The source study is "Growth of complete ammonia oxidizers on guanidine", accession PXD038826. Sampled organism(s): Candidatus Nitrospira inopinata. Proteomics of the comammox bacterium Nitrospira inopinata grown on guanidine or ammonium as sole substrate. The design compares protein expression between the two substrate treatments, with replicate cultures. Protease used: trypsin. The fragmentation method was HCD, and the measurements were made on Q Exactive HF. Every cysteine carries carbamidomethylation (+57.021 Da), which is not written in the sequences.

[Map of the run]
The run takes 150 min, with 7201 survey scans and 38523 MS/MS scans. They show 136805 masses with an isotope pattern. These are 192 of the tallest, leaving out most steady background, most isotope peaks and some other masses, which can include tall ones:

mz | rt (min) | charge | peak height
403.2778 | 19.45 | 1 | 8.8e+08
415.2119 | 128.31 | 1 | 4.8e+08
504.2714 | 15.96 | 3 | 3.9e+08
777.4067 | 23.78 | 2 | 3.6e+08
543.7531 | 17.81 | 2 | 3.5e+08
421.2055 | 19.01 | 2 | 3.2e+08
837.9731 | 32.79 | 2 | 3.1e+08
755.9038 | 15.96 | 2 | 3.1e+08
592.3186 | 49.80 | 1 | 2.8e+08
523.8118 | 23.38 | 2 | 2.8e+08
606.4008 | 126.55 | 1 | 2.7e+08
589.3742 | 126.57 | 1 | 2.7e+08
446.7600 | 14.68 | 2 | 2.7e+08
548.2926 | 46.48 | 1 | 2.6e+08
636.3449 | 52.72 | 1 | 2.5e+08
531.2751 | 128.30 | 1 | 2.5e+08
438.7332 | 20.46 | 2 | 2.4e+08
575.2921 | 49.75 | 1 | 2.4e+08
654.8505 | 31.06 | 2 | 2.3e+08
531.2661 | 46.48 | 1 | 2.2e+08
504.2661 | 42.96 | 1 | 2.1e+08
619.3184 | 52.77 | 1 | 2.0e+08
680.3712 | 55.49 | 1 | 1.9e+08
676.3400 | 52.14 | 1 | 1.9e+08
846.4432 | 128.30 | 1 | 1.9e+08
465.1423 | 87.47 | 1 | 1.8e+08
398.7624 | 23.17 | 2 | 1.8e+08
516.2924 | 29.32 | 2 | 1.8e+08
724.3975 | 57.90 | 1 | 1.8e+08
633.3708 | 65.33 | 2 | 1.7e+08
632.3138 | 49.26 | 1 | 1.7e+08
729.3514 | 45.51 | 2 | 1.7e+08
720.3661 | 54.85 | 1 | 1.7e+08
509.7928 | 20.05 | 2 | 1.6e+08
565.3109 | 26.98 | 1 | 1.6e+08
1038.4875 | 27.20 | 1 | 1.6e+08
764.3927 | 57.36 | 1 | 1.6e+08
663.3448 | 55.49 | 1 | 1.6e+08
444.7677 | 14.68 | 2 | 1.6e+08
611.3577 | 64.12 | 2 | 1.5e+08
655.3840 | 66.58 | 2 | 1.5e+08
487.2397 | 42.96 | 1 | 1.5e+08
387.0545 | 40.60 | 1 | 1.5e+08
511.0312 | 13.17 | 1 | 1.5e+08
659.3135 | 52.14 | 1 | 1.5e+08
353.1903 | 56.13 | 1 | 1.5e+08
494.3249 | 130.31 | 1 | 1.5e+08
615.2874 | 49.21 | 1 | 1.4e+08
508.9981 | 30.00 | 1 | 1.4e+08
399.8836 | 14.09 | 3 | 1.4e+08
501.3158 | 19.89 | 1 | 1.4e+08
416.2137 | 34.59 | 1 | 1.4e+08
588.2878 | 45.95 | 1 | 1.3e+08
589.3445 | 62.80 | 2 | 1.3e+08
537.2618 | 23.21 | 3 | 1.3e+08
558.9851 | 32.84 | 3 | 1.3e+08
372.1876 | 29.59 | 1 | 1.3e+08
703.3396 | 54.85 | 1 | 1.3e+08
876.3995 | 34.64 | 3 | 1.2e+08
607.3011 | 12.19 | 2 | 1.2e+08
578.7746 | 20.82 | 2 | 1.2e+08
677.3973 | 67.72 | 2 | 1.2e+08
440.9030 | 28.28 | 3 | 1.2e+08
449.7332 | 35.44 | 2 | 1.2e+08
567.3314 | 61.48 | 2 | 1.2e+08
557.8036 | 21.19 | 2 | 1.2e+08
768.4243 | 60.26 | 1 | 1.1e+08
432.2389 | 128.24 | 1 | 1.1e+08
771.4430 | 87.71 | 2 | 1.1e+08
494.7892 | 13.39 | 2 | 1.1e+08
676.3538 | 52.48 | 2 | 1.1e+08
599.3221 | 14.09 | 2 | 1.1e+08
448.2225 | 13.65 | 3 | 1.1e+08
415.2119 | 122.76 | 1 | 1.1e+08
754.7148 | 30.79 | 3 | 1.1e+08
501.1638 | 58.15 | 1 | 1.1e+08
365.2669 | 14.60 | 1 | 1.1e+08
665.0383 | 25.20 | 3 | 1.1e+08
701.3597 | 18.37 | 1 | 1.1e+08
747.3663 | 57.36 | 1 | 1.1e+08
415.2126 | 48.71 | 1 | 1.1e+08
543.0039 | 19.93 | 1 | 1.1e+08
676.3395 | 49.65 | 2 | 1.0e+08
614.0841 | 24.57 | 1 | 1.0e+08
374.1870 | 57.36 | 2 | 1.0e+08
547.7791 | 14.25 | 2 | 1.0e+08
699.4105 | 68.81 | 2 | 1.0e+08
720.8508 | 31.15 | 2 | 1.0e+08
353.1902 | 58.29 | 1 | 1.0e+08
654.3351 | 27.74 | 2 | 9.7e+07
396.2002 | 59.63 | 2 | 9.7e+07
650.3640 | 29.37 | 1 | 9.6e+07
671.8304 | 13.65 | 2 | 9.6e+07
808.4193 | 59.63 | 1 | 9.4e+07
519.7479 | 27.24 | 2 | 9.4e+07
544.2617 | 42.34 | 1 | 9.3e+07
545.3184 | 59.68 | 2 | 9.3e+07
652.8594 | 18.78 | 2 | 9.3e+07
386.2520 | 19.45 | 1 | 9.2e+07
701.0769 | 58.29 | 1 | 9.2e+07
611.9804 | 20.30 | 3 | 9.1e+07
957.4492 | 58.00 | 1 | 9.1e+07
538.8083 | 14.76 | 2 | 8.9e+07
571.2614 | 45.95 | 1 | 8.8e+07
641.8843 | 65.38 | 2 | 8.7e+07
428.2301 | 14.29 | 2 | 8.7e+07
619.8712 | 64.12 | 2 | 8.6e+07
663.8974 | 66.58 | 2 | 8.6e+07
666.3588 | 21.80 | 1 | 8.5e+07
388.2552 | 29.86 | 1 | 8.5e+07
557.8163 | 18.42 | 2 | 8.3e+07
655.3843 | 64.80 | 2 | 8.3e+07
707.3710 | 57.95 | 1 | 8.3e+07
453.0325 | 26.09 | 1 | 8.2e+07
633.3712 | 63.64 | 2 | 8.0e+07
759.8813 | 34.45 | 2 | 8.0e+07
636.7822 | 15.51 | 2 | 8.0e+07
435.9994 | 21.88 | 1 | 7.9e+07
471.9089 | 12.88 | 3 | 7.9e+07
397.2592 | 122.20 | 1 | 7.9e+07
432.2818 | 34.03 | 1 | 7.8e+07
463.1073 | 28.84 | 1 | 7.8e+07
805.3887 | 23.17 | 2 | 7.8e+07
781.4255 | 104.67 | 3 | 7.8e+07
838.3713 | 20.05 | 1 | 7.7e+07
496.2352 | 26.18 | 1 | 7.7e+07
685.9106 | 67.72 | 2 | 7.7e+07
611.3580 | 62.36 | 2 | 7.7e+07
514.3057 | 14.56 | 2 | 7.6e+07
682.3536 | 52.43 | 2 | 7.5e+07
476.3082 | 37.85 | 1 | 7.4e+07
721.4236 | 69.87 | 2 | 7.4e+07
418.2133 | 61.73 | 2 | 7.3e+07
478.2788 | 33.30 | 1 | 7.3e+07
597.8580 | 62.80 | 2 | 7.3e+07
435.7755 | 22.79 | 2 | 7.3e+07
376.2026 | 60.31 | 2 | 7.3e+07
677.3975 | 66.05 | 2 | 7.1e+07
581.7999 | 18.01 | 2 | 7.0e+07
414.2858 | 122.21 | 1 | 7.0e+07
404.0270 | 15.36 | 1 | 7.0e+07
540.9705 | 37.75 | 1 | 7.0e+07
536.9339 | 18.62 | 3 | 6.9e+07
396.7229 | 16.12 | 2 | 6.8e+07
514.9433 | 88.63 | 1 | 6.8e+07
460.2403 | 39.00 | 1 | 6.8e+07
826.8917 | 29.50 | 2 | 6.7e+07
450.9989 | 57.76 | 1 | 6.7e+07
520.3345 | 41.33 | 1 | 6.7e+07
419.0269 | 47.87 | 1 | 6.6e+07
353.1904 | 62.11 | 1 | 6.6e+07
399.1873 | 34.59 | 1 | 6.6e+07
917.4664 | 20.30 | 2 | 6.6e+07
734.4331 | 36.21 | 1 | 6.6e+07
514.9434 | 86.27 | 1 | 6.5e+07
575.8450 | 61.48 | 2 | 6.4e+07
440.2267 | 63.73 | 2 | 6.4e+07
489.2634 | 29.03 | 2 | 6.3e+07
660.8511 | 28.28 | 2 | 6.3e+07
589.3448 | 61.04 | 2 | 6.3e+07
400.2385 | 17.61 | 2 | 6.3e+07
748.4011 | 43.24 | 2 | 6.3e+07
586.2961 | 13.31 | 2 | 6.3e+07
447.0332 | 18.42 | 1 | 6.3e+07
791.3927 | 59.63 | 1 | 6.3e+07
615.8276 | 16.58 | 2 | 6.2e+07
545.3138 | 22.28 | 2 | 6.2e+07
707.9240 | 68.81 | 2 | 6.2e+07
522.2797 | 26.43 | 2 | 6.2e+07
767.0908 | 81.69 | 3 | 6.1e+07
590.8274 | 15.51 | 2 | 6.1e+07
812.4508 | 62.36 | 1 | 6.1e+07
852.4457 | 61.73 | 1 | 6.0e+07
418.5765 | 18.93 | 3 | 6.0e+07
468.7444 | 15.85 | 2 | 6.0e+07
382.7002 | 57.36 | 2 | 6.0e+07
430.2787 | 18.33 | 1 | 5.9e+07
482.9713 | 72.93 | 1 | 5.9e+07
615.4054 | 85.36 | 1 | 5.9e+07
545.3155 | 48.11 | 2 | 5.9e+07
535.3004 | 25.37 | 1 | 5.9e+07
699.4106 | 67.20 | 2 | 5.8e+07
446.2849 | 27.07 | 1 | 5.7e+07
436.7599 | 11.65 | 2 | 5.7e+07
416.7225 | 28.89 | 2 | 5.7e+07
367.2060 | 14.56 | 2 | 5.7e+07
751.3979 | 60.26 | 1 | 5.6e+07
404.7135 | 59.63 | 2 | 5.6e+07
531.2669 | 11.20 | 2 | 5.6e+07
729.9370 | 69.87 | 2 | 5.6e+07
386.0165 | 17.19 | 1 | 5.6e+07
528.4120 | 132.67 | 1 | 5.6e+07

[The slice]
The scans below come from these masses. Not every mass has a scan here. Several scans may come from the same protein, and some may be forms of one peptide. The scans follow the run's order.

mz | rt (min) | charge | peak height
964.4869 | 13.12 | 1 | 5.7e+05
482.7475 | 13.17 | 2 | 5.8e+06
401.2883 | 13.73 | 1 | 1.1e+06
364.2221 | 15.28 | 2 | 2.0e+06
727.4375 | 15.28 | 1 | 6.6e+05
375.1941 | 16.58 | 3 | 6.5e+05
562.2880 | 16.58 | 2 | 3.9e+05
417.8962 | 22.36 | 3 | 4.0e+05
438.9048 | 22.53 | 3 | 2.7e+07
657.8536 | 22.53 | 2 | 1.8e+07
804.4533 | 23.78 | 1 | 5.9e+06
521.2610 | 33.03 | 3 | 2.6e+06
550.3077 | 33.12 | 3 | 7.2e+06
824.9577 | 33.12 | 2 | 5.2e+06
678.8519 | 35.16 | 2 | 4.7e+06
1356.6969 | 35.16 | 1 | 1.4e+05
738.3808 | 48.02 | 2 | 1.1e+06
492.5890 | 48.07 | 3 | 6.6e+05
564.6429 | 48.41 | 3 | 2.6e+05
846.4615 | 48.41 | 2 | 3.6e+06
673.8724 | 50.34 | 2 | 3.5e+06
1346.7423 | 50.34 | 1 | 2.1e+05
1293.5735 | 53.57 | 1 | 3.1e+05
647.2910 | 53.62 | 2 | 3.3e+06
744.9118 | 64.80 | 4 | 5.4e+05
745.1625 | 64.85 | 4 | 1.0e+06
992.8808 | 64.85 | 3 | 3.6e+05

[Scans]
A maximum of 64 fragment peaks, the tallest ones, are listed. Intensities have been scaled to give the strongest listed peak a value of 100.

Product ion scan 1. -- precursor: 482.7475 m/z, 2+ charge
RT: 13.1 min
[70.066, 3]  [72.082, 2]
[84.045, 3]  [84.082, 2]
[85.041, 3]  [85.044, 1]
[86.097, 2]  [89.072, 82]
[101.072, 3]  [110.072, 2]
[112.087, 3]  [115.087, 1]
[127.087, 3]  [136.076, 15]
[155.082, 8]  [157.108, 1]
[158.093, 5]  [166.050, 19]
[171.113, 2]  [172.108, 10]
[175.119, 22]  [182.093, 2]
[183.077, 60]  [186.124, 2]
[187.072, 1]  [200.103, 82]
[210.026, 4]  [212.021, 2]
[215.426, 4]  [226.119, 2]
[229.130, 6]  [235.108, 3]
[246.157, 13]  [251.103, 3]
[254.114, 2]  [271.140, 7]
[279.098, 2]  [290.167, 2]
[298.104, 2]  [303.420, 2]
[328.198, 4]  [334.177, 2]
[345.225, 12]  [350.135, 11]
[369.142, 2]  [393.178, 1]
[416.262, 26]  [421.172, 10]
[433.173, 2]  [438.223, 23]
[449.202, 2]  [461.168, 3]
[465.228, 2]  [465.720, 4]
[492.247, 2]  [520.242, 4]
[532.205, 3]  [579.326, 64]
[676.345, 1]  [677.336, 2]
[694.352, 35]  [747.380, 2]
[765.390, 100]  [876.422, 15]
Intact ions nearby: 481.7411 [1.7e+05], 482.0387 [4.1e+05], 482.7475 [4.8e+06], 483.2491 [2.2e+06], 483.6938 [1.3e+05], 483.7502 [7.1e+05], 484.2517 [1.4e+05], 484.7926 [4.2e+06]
Ion assignments: 765.390 = y7, 200.103 = b2, 579.326 = y5, 183.077 = b2-NH3, 694.352 = y6, 416.262 = y4, 438.223 = y8-H2O++, 175.119 = y1, 876.422 = y8-NH3, 136.076 = Imm-Y, 246.157 = y2, 345.225 = y3, 350.135 = int. ADY, 172.108 = a2, 421.172 = int. ADYA, 271.140 = b3, 229.130 = y2-NH3, 158.093 = y1-NH3, 328.198 = y3-NH3, 532.205 = b5-NH3, 84.045 = Imm-Q-NH3, 101.072 = Imm-Q, 251.103 = int. DY-CO, 112.087 = Imm-R-NH3, 235.108 = int. YA, 72.082 = Imm-V, 171.113 = int. AV, 747.380 = y7-H2O, 254.114 = b3-NH3, 334.177 = int. YAV, 369.142 = b4-NH3, 182.093 = b2-H2O, 279.098 = int. DY, 290.167 = y5++, 449.202 = int. DYAV, 676.345 = y6-H2O, 187.072 = int. AD, 157.108 = y1-H2O
Suggested sequence: AQADYAVAR [confident, 99%]
Protein: Putative Outer membrane efflux protein (NITINOP_0492, A0A0S4KM01, Candidatus Nitrospira)

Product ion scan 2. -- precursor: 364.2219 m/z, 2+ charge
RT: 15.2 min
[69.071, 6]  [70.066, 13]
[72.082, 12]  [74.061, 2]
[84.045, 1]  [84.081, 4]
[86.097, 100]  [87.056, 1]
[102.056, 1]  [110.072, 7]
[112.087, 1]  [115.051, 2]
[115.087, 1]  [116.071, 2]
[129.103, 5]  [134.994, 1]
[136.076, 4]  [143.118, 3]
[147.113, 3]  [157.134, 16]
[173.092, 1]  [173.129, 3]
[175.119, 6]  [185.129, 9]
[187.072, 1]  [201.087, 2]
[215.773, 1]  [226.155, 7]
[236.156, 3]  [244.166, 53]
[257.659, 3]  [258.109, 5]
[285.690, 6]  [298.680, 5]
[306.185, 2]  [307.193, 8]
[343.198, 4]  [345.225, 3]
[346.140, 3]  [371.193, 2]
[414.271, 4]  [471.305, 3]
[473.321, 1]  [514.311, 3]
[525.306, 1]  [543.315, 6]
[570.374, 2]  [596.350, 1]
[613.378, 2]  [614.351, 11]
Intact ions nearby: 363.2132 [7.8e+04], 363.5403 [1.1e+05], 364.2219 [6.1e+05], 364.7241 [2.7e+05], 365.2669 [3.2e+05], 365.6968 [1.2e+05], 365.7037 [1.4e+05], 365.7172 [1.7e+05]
Ion assignments: 86.097 = Imm-L/I, 244.166 = y2, 157.134 = a2, 70.066 = Imm-P, 614.351 = y6, 185.129 = b2, 226.155 = y2-H2O, 543.315 = y5, 129.103 = y1-H2O, 258.109 = int. AEG, 84.081 = Imm-K-NH3, 343.198 = a4, 414.271 = y4, 147.113 = y1, 201.087 = int. AE, 371.193 = b4, 525.306 = y5-H2O, 84.045 = Imm-E-H2O, 173.092 = int. AE-CO, 102.056 = Imm-E, 187.072 = int. EG
Suggested sequence: IAEGIPK [probable, 95%]
Protein: Putative Cytochrome c (NITINOP_2166, A0A0S4KZJ0, Candidatus Nitrospira)

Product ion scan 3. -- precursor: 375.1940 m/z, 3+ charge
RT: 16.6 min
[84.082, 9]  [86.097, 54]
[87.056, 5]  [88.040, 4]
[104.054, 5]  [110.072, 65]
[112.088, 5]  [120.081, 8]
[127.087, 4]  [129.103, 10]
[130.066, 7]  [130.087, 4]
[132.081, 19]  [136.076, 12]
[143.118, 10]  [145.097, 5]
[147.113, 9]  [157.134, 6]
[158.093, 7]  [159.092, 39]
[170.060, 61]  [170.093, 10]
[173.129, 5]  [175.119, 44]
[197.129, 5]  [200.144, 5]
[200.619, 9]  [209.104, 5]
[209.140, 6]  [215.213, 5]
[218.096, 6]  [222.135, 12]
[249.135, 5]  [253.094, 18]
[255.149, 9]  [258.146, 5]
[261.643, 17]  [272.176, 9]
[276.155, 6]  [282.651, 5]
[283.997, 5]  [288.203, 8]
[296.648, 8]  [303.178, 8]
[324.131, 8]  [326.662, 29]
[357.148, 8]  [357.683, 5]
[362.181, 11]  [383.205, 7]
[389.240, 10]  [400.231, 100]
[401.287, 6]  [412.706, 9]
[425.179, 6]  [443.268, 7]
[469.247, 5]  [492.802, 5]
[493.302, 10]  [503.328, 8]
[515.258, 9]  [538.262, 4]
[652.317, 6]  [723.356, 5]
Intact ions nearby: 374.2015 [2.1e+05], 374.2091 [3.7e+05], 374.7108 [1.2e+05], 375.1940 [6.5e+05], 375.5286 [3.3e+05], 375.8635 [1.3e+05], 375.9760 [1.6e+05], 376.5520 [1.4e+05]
Ion assignments: 400.231 = y4, 110.072 = Imm-H, 86.097 = Imm-L/I, 175.119 = y1, 159.092 = Imm-W, 326.662 = y6++, 253.094 = int. HD, 362.181 = y7++, 200.619 = y4++, 412.706 = y8++, 515.258 = y5, 272.176 = a2, 303.178 = y3, 324.131 = int. AHD, 158.093 = y1-NH3, 383.205 = b3-H2O, 425.179 = int. TAHD, 652.317 = y6, 209.104 = int. AH, 112.088 = Imm-R-NH3, 723.356 = y7, 469.247 = y9++, 88.040 = Imm-D
Suggested sequence: WLTAHDPGAR [confident, 99%]
Protein: Metal-chelation protein CHAD (Modular protein) (NITINOP_1673, A0A0S4KTZ2, Candidatus Nitrospira)

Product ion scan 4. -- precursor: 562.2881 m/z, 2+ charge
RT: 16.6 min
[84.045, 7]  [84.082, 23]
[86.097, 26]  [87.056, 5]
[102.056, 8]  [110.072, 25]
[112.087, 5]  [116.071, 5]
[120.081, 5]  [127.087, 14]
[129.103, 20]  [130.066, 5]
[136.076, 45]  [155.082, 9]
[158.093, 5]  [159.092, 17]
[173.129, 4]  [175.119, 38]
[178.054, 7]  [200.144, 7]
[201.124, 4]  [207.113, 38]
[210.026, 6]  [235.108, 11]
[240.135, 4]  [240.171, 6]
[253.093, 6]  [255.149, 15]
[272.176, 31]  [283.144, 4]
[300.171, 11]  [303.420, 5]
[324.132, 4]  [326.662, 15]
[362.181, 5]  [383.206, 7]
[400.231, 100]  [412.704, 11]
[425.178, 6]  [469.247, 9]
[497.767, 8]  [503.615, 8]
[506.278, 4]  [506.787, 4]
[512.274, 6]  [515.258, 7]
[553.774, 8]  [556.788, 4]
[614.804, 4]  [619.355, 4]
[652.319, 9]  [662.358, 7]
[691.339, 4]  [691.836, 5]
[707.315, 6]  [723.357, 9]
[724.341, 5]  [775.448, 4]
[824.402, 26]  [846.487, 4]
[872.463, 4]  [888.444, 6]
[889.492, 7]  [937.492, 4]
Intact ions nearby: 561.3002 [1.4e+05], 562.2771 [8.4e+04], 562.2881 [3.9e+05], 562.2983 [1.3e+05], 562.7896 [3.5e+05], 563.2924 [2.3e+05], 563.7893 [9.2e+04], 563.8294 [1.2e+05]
The same neutral mass as scan 3, in a different charge state and at about the same time. Shared peaks include that scan's y4, y5, y6, y6++, y7, y7++, y8++ and y9++.
Ion assignments: 400.231 = y4, 175.119 = y1, 272.176 = a2, 86.097 = Imm-L/I, 824.402 = y8, 110.072 = Imm-H, 159.092 = Imm-W, 326.662 = y6++, 127.087 = int. PG-CO, 300.171 = b2, 412.704 = y8++, 652.319 = y6, 155.082 = int. PG, 723.357 = y7, 469.247 = y9++, 553.774 = precursor-NH3++, 383.206 = b3-H2O, 515.258 = y5, 253.093 = int. HD, 425.178 = int. TAHD, 724.341 = b6, 362.181 = y7++, 112.087 = Imm-R-NH3, 158.093 = y1-NH3, 324.132 = int. AHD, 937.492 = y9
Suggested sequence: WLTAHDPGAR [confident, 99%]
Protein: Metal-chelation protein CHAD (Modular protein) (NITINOP_1673, A0A0S4KTZ2, Candidatus Nitrospira)

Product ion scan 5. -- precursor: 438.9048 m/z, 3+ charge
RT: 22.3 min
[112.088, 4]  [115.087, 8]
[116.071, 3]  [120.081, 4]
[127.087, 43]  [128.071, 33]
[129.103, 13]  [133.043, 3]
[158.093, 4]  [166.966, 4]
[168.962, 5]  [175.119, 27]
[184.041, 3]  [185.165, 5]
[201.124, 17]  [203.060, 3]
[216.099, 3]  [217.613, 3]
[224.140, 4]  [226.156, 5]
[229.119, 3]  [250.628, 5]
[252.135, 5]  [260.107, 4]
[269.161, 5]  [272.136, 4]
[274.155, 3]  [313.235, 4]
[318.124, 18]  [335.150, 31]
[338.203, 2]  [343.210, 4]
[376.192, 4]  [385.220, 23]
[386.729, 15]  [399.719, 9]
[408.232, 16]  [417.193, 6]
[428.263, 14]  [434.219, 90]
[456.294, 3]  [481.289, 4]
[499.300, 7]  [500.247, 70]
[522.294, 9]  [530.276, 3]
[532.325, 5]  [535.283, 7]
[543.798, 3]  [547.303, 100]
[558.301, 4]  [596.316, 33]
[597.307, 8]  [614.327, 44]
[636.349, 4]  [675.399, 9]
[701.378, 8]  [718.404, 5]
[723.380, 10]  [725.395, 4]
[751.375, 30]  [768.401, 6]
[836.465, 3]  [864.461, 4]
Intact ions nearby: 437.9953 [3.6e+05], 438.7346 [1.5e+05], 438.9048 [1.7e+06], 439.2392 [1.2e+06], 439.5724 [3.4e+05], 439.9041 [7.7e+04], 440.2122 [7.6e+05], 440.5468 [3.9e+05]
Ion assignments: 547.303 = y4, 434.219 = y3, 500.247 = b4, 335.150 = y2, 751.375 = b6-NH3, 175.119 = y1, 385.220 = b3, 318.124 = y2-NH3, 201.124 = a2, 408.232 = y6++, 399.719 = y6-NH3++, 597.307 = b5, 701.378 = y5-NH3, 535.283 = y8-NH3++, 768.401 = b6, 417.193 = y3-NH3, 269.161 = int. PK(+43.01), 250.628 = b4++, 718.404 = y5, 864.461 = b7-NH3, 376.192 = b6-NH3++, 112.088 = Imm-R-NH3, 260.107 = int. VC, 158.093 = y1-NH3, 272.136 = int. RD, 229.119 = b2, 217.613 = y3++, 543.798 = y8++, 133.043 = Imm-C(cam), 530.276 = y4-NH3, 274.155 = y4++
Suggested sequence: DLRDPK(+43.01)IVCR [probable, 90%]
Protein: Putative Cytochrome c (NITINOP_2166, A0A0S4KZJ0, Candidatus Nitrospira)

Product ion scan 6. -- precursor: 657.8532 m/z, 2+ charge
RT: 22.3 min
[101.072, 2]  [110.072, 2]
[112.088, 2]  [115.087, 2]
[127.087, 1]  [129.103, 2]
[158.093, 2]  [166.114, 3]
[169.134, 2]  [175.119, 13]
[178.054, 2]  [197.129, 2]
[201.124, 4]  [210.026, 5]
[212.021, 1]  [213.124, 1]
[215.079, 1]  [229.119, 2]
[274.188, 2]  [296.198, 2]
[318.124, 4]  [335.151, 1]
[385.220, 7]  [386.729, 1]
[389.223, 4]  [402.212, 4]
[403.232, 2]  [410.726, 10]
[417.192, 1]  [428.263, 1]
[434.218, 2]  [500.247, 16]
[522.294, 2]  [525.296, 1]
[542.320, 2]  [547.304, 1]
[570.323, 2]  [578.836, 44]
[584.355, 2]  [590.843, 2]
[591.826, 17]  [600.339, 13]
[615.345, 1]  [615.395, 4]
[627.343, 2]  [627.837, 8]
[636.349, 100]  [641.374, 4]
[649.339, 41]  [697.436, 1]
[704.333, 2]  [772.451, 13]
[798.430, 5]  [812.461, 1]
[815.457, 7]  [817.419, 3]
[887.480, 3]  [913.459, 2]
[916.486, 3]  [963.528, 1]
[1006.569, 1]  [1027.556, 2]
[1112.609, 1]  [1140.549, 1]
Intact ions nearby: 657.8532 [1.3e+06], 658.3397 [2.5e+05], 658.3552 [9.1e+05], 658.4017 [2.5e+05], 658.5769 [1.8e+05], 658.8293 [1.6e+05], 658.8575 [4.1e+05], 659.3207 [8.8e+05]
Same neutral mass as scan 5, at another charge and at about the same time. The peaks in common include that scan's b2, b3, b4, y1, y2, y3 and y4.
Ion assignments: 649.339 = precursor-NH3++, 591.826 = y9-NH3++, 500.247 = b4, 600.339 = y9++, 175.119 = y1, 385.220 = b3, 815.457 = y6, 798.430 = y6-NH3, 201.124 = a2, 318.124 = y2-NH3, 112.088 = Imm-R-NH3, 434.218 = y3, 229.119 = b2, 158.093 = y1-NH3, 913.459 = y7-NH3, 335.151 = y2, 963.528 = b8-NH3, 417.192 = y3-NH3, 547.304 = y4
Suggested sequence: DLRDPK(+43.01)IVCR [probable, 90%]
Protein: Putative Cytochrome c (NITINOP_2166, A0A0S4KZJ0, Candidatus Nitrospira)

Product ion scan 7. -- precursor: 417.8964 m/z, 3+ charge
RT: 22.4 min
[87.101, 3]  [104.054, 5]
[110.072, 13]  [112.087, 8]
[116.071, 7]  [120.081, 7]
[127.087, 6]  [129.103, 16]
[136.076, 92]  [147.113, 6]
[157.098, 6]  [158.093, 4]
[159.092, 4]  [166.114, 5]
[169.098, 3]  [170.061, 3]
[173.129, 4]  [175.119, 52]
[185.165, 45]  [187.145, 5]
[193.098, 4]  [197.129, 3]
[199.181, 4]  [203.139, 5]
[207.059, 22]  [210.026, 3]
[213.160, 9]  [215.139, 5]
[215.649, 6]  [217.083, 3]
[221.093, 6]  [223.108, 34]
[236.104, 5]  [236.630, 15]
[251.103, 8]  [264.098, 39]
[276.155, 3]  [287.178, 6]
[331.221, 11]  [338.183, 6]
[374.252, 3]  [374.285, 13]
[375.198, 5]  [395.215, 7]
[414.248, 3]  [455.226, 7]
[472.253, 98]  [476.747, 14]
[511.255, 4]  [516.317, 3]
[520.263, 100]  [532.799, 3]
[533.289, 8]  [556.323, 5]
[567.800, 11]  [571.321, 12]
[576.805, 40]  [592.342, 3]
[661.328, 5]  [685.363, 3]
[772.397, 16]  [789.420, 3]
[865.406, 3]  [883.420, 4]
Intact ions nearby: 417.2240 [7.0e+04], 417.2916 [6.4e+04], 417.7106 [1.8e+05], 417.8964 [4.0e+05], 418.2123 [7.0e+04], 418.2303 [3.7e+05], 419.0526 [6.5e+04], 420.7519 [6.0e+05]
Ion assignments: 520.263 = y8++, 136.076 = Imm-Y, 175.119 = y1, 185.165 = a2, 576.805 = y9++, 223.108 = int. SY-CO, 772.397 = y6-NH3, 476.747 = y7++, 331.221 = y2, 567.800 = y9-H2O++, 213.160 = b2, 112.087 = Imm-R-NH3, 251.103 = int. SY, 395.215 = y6++, 287.178 = y4++, 556.323 = y4-NH3, 166.114 = y2++, 158.093 = y1-NH3, 511.255 = y8-H2O++, 789.420 = y6, 685.363 = y5-NH3, 217.083 = int. SE
Suggested sequence: VLSYSELERR [confident, 99%]
Protein: Xaa-Pro aminopeptidase (pepP, A0A0S4KVG1, Candidatus Nitrospira)

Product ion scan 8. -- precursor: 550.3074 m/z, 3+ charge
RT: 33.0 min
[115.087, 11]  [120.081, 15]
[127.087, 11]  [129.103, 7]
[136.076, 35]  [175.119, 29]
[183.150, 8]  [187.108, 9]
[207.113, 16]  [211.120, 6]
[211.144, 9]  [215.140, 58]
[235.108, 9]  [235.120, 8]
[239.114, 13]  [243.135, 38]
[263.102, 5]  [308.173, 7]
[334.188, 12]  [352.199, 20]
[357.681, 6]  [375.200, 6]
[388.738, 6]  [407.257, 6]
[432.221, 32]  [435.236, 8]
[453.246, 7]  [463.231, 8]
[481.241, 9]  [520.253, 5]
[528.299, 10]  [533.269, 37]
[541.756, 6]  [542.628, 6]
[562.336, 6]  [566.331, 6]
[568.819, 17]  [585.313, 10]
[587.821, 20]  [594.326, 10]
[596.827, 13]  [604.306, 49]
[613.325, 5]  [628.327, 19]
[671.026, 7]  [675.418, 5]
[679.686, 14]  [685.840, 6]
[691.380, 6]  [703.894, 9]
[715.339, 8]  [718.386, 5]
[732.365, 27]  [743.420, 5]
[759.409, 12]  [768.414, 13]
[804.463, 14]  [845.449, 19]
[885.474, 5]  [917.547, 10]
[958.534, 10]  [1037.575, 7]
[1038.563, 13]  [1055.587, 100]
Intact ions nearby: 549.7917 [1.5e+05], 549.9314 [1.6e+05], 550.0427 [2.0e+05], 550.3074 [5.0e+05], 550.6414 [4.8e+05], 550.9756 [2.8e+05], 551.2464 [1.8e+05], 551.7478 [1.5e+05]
Ion assignments: 1055.587 = y10, 215.140 = a2, 604.306 = y6, 243.135 = b2, 533.269 = y5, 432.221 = y4, 175.119 = y1, 732.365 = y7, 352.199 = int. LTH, 587.821 = y11-H2O++, 845.449 = y8, 804.463 = b7, 596.827 = y11++, 1038.563 = y10-NH3, 239.114 = int. TH, 768.414 = y14++, 334.188 = int. LTH-H2O, 759.409 = y14-H2O++, 528.299 = y10++, 917.547 = b8, 958.534 = y9, 594.326 = b5, 481.241 = int. ELTH, 211.144 = int. PL, 703.894 = y13++, 183.150 = int. PL-CO, 715.339 = y7-NH3, 235.120 = int. HP, 1037.575 = y10-H2O, 357.681 = y7-H2O++, 691.380 = b6, 566.331 = a5, 211.120 = int. TH-CO, 375.200 = y3
Suggested sequence: IELTHPLLQATGAER [confident, 99%]
Protein: Putative Outer membrane efflux protein (NITINOP_0492, A0A0S4KM01, Candidatus Nitrospira)

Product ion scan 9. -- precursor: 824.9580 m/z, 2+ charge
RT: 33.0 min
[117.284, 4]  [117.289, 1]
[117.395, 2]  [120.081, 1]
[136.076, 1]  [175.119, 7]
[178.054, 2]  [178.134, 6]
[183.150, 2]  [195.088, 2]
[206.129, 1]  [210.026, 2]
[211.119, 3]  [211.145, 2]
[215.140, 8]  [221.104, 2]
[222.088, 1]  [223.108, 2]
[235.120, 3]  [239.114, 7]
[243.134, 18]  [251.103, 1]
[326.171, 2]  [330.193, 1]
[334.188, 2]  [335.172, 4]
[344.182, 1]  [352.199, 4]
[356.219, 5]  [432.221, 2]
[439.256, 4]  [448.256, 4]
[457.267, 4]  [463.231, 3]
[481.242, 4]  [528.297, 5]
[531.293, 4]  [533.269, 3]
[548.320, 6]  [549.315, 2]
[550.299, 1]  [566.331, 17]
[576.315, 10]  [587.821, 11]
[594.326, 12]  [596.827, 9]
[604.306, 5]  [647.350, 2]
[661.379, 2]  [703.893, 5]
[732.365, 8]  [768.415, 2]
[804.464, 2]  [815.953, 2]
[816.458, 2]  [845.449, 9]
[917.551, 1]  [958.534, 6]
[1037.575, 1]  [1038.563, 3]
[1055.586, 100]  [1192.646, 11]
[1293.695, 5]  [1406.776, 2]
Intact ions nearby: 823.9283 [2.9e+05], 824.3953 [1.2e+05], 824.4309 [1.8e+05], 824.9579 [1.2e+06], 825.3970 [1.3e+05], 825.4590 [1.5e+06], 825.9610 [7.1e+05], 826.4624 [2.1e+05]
Same neutral mass as scan 8, in a different charge state and at about the same time. Recurring here: scan 8's y7, y8, y9, y10, y10++, y11++, y13++ and y14++.
Ion assignments: 1055.586 = y10, 243.134 = b2, 566.331 = a5, 594.326 = b5, 1192.646 = y11, 587.821 = y11-H2O++, 576.315 = b5-H2O, 596.827 = y11++, 845.449 = y8, 732.365 = y7, 215.140 = a2, 175.119 = y1, 239.114 = int. TH, 958.534 = y9, 528.297 = y10++, 604.306 = y6, 703.893 = y13++, 1293.695 = y12, 356.219 = b3, 352.199 = int. LTH, 481.242 = int. ELTH, 439.256 = b4-H2O, 457.267 = b4, 211.119 = int. TH-CO, 235.120 = int. HP, 1038.563 = y10-NH3, 533.269 = y5, 816.458 = precursor-H2O++ isotope, 647.350 = y12++, 432.221 = y4, 768.415 = y14++, 334.188 = int. LTH-H2O, 804.464 = b7, 211.145 = int. PL, 221.104 = int. TH-H2O, 1406.776 = y13, 183.150 = int. PL-CO, 815.953 = precursor-H2O++, 326.171 = int. ELT-H2O, 1037.575 = y10-H2O, 344.182 = int. ELT, 917.551 = b8
Suggested sequence: IELTHPLLQATGAER [confident, 99%]
Protein: Putative Outer membrane efflux protein (NITINOP_0492, A0A0S4KM01, Candidatus Nitrospira)

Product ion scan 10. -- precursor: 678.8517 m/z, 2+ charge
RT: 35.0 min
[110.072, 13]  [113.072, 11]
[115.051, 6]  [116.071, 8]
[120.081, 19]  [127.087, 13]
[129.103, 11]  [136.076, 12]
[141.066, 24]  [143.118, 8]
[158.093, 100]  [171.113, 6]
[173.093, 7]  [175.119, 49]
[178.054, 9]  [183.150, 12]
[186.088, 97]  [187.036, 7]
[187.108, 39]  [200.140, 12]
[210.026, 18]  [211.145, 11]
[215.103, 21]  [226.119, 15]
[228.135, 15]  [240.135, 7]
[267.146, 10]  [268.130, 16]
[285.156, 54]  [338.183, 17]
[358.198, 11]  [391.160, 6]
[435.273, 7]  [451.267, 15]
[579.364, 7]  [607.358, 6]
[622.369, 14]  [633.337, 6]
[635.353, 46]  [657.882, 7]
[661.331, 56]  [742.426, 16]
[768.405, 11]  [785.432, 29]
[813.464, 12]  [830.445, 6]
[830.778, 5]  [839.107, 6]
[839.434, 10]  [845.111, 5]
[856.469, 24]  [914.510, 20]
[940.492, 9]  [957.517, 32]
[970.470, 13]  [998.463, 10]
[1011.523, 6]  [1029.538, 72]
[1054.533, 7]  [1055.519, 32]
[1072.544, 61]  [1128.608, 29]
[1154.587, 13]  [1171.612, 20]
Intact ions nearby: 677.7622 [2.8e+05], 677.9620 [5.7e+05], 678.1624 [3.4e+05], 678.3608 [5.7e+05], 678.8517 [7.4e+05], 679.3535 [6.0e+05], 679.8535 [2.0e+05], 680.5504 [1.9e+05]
Ion assignments: 158.093 = a2, 186.088 = b2, 1072.544 = y8, 285.156 = b3, 175.119 = y1, 187.108 = int. VD-CO, 957.517 = y7, 1055.519 = y8-NH3, 785.432 = y5, 856.469 = y6, 215.103 = int. VD, 1171.612 = y9, 338.183 = y2, 268.130 = b3-NH3, 451.267 = y3, 622.369 = y4, 1154.587 = y9-NH3, 136.076 = Imm-Y, 768.405 = y5-NH3, 267.146 = b3-H2O, 940.492 = y7-NH3, 143.118 = int. AV-CO, 1054.533 = y8-H2O, 173.093 = int. TA, 171.113 = int. AV
Suggested sequence: NAVDTAYK(+43.01)LYR [probable, 90%]
Protein: Putative Outer membrane efflux protein (NITINOP_0492, A0A0S4KM01, Candidatus Nitrospira)

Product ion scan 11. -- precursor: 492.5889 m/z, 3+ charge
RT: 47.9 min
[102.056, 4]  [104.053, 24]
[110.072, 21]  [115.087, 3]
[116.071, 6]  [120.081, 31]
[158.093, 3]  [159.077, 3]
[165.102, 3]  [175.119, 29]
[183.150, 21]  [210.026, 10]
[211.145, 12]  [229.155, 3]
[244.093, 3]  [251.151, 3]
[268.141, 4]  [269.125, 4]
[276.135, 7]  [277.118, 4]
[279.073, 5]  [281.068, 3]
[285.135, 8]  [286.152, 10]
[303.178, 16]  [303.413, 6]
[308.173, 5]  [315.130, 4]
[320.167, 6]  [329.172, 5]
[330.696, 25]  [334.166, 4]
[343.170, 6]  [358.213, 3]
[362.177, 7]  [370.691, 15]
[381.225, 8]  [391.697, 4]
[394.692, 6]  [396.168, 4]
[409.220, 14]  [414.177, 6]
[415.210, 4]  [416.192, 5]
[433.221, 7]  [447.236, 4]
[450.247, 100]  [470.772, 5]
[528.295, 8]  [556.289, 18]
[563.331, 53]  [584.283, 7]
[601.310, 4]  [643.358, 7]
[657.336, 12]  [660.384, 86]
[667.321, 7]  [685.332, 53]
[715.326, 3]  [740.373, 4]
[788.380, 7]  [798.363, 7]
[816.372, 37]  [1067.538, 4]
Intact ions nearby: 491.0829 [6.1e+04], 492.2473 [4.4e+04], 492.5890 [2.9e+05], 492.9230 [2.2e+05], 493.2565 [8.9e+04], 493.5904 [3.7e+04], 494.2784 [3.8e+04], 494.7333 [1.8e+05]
Ion assignments: 450.247 = y3, 660.384 = y5, 563.331 = y4, 685.332 = b6, 816.372 = b7, 120.081 = Imm-F, 175.119 = y1, 330.696 = y5++, 104.053 = Imm-M, 110.072 = Imm-H, 183.150 = int. PL-CO, 556.289 = b5, 303.178 = y2, 409.220 = b4, 657.336 = a6, 211.145 = int. PL, 286.152 = y2-NH3, 528.295 = a5, 381.225 = a4, 285.135 = int. HF, 433.221 = y3-NH3, 276.135 = int. FQ, 798.363 = b7-H2O, 788.380 = a7, 643.358 = y5-NH3, 667.321 = b6-H2O, 343.170 = b6++, 414.177 = int. HFE, 308.173 = int. GLH, 396.168 = int. HFE-H2O, 1067.538 = y8, 102.056 = Imm-E, 277.118 = int. FE, 334.166 = b6-H2O++, 159.077 = b2, 358.213 = int. PLF, 251.151 = int. LH, 158.093 = y1-NH3
Suggested sequence: TGLHFEMPLFQR [confident, 99%]
Protein: Putative Outer membrane efflux protein (NITINOP_0492, A0A0S4KM01, Candidatus Nitrospira)

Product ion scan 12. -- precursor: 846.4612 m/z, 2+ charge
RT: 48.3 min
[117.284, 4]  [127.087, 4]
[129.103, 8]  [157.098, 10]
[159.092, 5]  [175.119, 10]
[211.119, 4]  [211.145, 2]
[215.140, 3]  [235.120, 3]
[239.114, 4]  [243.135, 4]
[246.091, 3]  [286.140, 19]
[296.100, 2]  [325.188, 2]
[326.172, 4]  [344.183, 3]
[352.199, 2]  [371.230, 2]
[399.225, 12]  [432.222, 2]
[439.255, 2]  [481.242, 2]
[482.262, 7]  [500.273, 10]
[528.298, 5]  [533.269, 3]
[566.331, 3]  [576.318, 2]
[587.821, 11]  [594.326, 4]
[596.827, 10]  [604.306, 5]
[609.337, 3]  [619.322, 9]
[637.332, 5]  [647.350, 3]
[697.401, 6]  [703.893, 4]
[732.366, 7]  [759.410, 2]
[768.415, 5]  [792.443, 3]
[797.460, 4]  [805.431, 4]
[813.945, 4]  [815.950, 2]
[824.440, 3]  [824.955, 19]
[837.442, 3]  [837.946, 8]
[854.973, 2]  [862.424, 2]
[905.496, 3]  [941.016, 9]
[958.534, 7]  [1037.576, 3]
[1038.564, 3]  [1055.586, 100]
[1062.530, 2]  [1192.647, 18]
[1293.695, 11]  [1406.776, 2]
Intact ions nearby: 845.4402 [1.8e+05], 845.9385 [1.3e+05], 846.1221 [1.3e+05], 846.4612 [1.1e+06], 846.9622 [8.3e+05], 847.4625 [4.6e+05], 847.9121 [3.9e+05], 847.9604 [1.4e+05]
Compared with scan 9, the neutral mass is about 43.01 Da heavier. The peaks in common include scan 9's y10++, y11, y11++, y12, y12++, y13, y13++ and y14++. Moved by the same mass: that scan's b2 to 286.140, b3 to 399.225, b4 to 500.273, b5 to 637.332.
Ion assignments: 1055.586 = y10, 286.140 = b2, 1192.647 = y11, 399.225 = b3, 587.821 = y11-H2O++, 1293.695 = y12, 500.273 = b4, 596.827 = y11++, 157.098 = b1, 175.119 = y1, 619.322 = b5-H2O, 837.946 = precursor-NH3++, 129.103 = a1, 732.366 = y7, 958.534 = y9, 482.262 = b4-H2O, 637.332 = b5, 768.415 = y14++, 604.306 = y6, 528.298 = y10++, 239.114 = int. TH, 703.893 = y13++, 326.172 = int. ELT-H2O, 243.135 = int. EL, 211.119 = int. TH-CO, 235.120 = int. HP, 215.140 = int. LT, 647.350 = y12++, 609.337 = a5, 1038.564 = y10-NH3, 344.183 = int. ELT, 533.269 = y5, 1037.576 = y10-H2O, 371.230 = a3, 352.199 = int. LTH, 432.222 = y4, 759.410 = b14++, 481.242 = int. ELTH, 1406.776 = y13, 211.145 = int. PL
Suggested sequence: (+43.01)-IELTHPLLQATGAER [probable, 85%]
Protein: Putative Outer membrane efflux protein (NITINOP_0492, A0A0S4KM01, Candidatus Nitrospira)

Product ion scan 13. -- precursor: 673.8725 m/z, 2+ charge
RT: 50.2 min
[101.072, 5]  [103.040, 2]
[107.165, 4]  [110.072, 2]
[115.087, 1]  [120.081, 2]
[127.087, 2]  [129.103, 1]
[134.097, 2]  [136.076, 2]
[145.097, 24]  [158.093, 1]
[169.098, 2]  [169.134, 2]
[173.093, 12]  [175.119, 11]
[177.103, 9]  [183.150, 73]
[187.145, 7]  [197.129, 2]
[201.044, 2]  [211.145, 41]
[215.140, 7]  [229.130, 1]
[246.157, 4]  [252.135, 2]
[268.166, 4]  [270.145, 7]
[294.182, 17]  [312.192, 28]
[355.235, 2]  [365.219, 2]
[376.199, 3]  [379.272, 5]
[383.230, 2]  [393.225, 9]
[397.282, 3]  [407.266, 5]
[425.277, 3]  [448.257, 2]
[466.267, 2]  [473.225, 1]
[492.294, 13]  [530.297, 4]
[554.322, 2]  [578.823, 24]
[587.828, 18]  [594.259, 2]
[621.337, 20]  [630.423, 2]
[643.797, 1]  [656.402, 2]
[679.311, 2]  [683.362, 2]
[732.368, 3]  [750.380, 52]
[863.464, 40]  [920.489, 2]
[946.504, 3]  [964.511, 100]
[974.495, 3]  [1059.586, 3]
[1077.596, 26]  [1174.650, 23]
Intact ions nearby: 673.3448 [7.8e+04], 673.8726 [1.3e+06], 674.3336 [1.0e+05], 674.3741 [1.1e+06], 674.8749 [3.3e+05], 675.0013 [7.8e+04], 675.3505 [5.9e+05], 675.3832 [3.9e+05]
Ion assignments: 964.511 = y8, 183.150 = int. PL-CO, 750.380 = y6, 211.145 = int. PL, 863.464 = y7, 312.192 = int. PLT, 1077.596 = y9, 578.823 = y10-H2O++, 145.097 = a2, 1174.650 = y10, 621.337 = y5, 587.828 = y10++, 294.182 = int. PLT-H2O, 492.294 = y4, 173.093 = b2, 175.119 = y1, 393.225 = y3, 270.145 = b3, 215.140 = int. LT, 187.145 = int. LT-CO, 246.157 = y2, 530.297 = y9-H2O++, 946.504 = y8-H2O, 425.277 = int. PLTI, 1059.586 = y9-H2O, 732.368 = y6-H2O, 376.199 = y3-NH3, 197.129 = int. LT-H2O, 120.081 = Imm-F, 554.322 = int. PLTIE, 169.098 = int. AP, 365.219 = b4-H2O, 466.267 = b5-H2O, 252.135 = b3-H2O, 383.230 = b4, 683.362 = int. PLTIEE, 355.235 = a4, 158.093 = y1-NH3, 229.130 = y2-NH3, 473.225 = int. TIEE
Suggested sequence: TAPLTIEEVFAR [confident, 99%]
Protein: Putative Outer membrane efflux protein (NITINOP_0492, A0A0S4KM01, Candidatus Nitrospira)

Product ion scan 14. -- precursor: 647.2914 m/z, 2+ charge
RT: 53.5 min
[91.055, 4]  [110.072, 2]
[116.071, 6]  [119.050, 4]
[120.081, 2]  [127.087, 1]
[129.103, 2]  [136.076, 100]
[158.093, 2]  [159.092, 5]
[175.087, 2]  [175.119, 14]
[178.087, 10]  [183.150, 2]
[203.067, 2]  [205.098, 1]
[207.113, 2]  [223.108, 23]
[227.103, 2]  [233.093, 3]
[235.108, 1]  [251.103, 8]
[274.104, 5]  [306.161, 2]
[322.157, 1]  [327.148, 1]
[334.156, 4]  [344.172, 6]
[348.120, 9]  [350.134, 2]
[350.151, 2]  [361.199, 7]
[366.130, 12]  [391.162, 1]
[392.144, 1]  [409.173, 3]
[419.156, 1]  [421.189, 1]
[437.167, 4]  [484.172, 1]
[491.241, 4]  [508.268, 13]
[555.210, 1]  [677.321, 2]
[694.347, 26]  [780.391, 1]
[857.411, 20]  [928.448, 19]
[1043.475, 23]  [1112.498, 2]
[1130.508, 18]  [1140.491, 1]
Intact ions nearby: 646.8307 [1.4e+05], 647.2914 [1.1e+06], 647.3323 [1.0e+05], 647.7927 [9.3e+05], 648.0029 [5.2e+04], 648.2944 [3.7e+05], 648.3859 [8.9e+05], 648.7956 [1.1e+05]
Ion assignments: 136.076 = Imm-Y, 694.347 = y4, 223.108 = a2, 1043.475 = y7, 857.411 = y5, 928.448 = y6, 1130.508 = y8, 175.119 = y1, 508.268 = y3, 366.130 = b3, 348.120 = b3-H2O, 251.103 = b2, 361.199 = y2, 344.172 = y2-NH3, 274.104 = int. SDA, 159.092 = Imm-W, 437.167 = b4, 334.156 = int. WF, 491.241 = y3-NH3, 409.173 = a4, 233.093 = b2-H2O, 306.161 = int. WF-CO, 1112.498 = y8-H2O, 203.067 = int. SD, 677.321 = y4-NH3, 350.151 = int. YW, 120.081 = Imm-F, 350.134 = int. DAY, 207.113 = int. AY-CO, 158.093 = y1-NH3, 322.157 = int. YW-CO, 235.108 = int. AY, 421.189 = int. AYW, 419.156 = b4-H2O
Suggested sequence: YSDAYWFWR [confident, 99%]
Protein: Putative Cytochrome c (NITINOP_2166, A0A0S4KZJ0, Candidatus Nitrospira)

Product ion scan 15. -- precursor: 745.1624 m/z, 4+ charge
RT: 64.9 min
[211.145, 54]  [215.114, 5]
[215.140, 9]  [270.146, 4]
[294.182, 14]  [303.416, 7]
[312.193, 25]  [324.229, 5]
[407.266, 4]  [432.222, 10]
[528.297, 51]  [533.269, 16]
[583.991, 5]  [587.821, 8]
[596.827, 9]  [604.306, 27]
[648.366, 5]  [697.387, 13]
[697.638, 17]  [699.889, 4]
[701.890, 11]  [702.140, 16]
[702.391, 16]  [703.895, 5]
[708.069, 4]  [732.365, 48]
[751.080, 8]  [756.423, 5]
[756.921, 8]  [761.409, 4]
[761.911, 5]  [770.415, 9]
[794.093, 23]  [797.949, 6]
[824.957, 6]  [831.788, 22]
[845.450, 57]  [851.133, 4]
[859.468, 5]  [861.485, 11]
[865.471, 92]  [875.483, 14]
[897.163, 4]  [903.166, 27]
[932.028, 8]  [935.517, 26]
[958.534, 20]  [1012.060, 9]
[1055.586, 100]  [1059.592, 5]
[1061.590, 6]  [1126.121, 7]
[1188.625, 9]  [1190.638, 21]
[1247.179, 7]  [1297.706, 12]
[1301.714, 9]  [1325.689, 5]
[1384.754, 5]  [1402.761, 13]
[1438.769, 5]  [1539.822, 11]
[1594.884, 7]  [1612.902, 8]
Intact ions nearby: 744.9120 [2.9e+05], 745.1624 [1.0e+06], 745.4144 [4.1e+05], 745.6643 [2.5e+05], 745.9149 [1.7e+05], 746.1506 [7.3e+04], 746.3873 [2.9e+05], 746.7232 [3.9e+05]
Ion assignments: 1055.586 = y10, 865.471 = y23+++, 845.450 = y8, 211.145 = int. PL, 528.297 = y10++, 732.365 = y7, 903.166 = y24+++, 604.306 = y6, 935.517 = y25+++, 312.193 = int. PLT, 794.093 = y21+++, 831.788 = y22+++, 1190.638 = y21++, 958.534 = y9, 533.269 = y5, 702.391 = y25++++ 2nd isotope, 702.140 = y25++++ isotope, 294.182 = int. PLT-H2O, 1402.761 = y25++, 1297.706 = y23++, 701.890 = y25++++, 432.222 = y4, 596.827 = y11++, 1012.060 = y18++, 1301.714 = b24++, 215.140 = int. LT, 587.821 = y11-H2O++, 751.080 = y20+++, 1126.121 = y20++, 1247.179 = y22++, 824.957 = y15++, 1061.590 = y19++, 703.895 = y13++, 324.229 = int. PLL, 708.069 = y19+++, 270.146 = b3
Suggested sequence: TAPLTIEEVFARIELTHPLLQATGAER as its M+1 isotope [confident, 99%]
Protein: Putative Outer membrane efflux protein (NITINOP_0492, A0A0S4KM01, Candidatus Nitrospira)

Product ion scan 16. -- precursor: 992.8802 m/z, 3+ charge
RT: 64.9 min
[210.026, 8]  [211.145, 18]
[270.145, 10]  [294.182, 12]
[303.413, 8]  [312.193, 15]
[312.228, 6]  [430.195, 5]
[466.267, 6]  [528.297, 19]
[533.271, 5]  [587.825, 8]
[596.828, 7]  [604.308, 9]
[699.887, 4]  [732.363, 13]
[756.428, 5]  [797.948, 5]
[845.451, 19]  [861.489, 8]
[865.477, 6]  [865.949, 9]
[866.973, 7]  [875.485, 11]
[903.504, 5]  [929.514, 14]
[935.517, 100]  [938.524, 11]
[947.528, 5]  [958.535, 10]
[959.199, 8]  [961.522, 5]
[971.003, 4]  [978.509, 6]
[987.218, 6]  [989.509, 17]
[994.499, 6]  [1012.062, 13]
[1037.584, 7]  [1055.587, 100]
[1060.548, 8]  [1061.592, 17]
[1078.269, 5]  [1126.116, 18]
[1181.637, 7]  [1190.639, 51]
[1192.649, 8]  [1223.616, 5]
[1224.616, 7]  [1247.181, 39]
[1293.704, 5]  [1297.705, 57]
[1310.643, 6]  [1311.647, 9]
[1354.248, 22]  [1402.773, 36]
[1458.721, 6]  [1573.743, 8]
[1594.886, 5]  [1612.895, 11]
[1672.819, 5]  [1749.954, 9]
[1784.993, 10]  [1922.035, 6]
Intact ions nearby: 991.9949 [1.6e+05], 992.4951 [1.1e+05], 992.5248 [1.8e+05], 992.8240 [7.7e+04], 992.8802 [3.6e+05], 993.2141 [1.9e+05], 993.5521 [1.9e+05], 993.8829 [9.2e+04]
Compared with scan 9, the neutral mass is about 1327.72 Da heavier. The peaks in common include scan 9's y7, y8, y9, y10, y10++, y11, y11++ and y12. Shifted by that mass: scan 9's b4 to 1784.993 (b16 here), b5 to 1922.035 (b17 here).
Ion assignments: 935.517 = y25+++, 1055.587 = y10, 1297.705 = y23++, 1190.639 = y21++, 1247.181 = y22++, 1402.773 = y25++, 1354.248 = y24++, 528.297 = y10++, 845.451 = y8, 211.145 = int. PL, 1126.116 = y20++, 1061.592 = y19++, 312.193 = int. PLT, 929.514 = y17-H2O++, 1012.062 = y18++, 732.363 = y7, 294.182 = int. PLT-H2O, 938.524 = y17++, 1784.993 = b16, 270.145 = b3, 958.535 = y9, 604.308 = y6, 959.199 = y26+++, 587.825 = y11-H2O++, 1192.649 = y11, 596.828 = y11++, 1181.637 = y21-H2O++, 1037.584 = y10-H2O, 1922.035 = b17, 466.267 = b5-H2O, 1293.704 = y12, 533.271 = y5, 961.522 = b17++
Suggested sequence: TAPLTIEEVFARIELTHPLLQATGAER [confident, 99%]
Protein: Putative Outer membrane efflux protein (NITINOP_0492, A0A0S4KM01, Candidatus Nitrospira)

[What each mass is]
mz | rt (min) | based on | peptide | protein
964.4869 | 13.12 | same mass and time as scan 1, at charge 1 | AQADYAVAR | Putative Outer membrane efflux protein (A0A0S4KM01)
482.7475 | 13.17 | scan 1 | AQADYAVAR | Putative Outer membrane efflux protein (A0A0S4KM01)
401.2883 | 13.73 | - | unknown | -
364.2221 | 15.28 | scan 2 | IAEGIPK | Putative Cytochrome c (A0A0S4KZJ0)
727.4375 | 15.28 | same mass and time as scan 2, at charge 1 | IAEGIPK | Putative Cytochrome c (A0A0S4KZJ0)
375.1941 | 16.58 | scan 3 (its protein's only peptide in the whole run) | WLTAHDPGAR | Metal-chelation protein CHAD (Modular protein) (A0A0S4KTZ2) (rests on one peptide)
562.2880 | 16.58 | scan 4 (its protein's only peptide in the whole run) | WLTAHDPGAR | Metal-chelation protein CHAD (Modular protein) (A0A0S4KTZ2) (rests on one peptide)
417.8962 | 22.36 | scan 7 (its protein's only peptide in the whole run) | VLSYSELERR | pepP (rests on one peptide)
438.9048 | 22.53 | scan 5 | DLRDPK(+43.01)IVCR | Putative Cytochrome c (A0A0S4KZJ0)
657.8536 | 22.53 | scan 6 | DLRDPK(+43.01)IVCR | Putative Cytochrome c (A0A0S4KZJ0)
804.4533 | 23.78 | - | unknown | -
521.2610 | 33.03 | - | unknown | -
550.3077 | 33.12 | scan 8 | IELTHPLLQATGAER | Putative Outer membrane efflux protein (A0A0S4KM01)
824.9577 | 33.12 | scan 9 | IELTHPLLQATGAER | Putative Outer membrane efflux protein (A0A0S4KM01)
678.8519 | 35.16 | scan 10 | NAVDTAYK(+43.01)LYR | Putative Outer membrane efflux protein (A0A0S4KM01)
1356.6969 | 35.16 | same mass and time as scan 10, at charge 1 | NAVDTAYK(+43.01)LYR | Putative Outer membrane efflux protein (A0A0S4KM01)
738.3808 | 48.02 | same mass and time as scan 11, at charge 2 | TGLHFEMPLFQR | Putative Outer membrane efflux protein (A0A0S4KM01)
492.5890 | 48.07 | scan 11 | TGLHFEMPLFQR | Putative Outer membrane efflux protein (A0A0S4KM01)
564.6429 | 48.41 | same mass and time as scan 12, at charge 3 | (+43.01)-IELTHPLLQATGAER | Putative Outer membrane efflux protein (A0A0S4KM01)
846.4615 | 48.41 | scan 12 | (+43.01)-IELTHPLLQATGAER | Putative Outer membrane efflux protein (A0A0S4KM01)
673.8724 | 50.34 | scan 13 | TAPLTIEEVFAR | Putative Outer membrane efflux protein (A0A0S4KM01)
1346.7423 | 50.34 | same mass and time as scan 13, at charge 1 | TAPLTIEEVFAR | Putative Outer membrane efflux protein (A0A0S4KM01)
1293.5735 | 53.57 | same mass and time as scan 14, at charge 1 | YSDAYWFWR | Putative Cytochrome c (A0A0S4KZJ0)
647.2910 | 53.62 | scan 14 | YSDAYWFWR | Putative Cytochrome c (A0A0S4KZJ0)
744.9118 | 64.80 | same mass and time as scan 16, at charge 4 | TAPLTIEEVFARIELTHPLLQATGAER | Putative Outer membrane efflux protein (A0A0S4KM01)
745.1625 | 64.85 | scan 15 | TAPLTIEEVFARIELTHPLLQATGAER as its M+1 isotope | Putative Outer membrane efflux protein (A0A0S4KM01)
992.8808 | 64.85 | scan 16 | TAPLTIEEVFARIELTHPLLQATGAER | Putative Outer membrane efflux protein (A0A0S4KM01)

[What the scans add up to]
- Scans 1, 8, 9, 10, 11, 12, 13, 15 and 16: 6 peptides of Putative Outer membrane efflux protein (NITINOP_0492, A0A0S4KM01, Candidatus Nitrospira). These scans cover residues 34-60, 365-376 and 458-477 of its 517 residues.
- Scans 2, 5, 6 and 14: 3 peptides of Putative Cytochrome c (NITINOP_2166, A0A0S4KZJ0, Candidatus Nitrospira). These scans cover residues 89-114 of its 153 residues.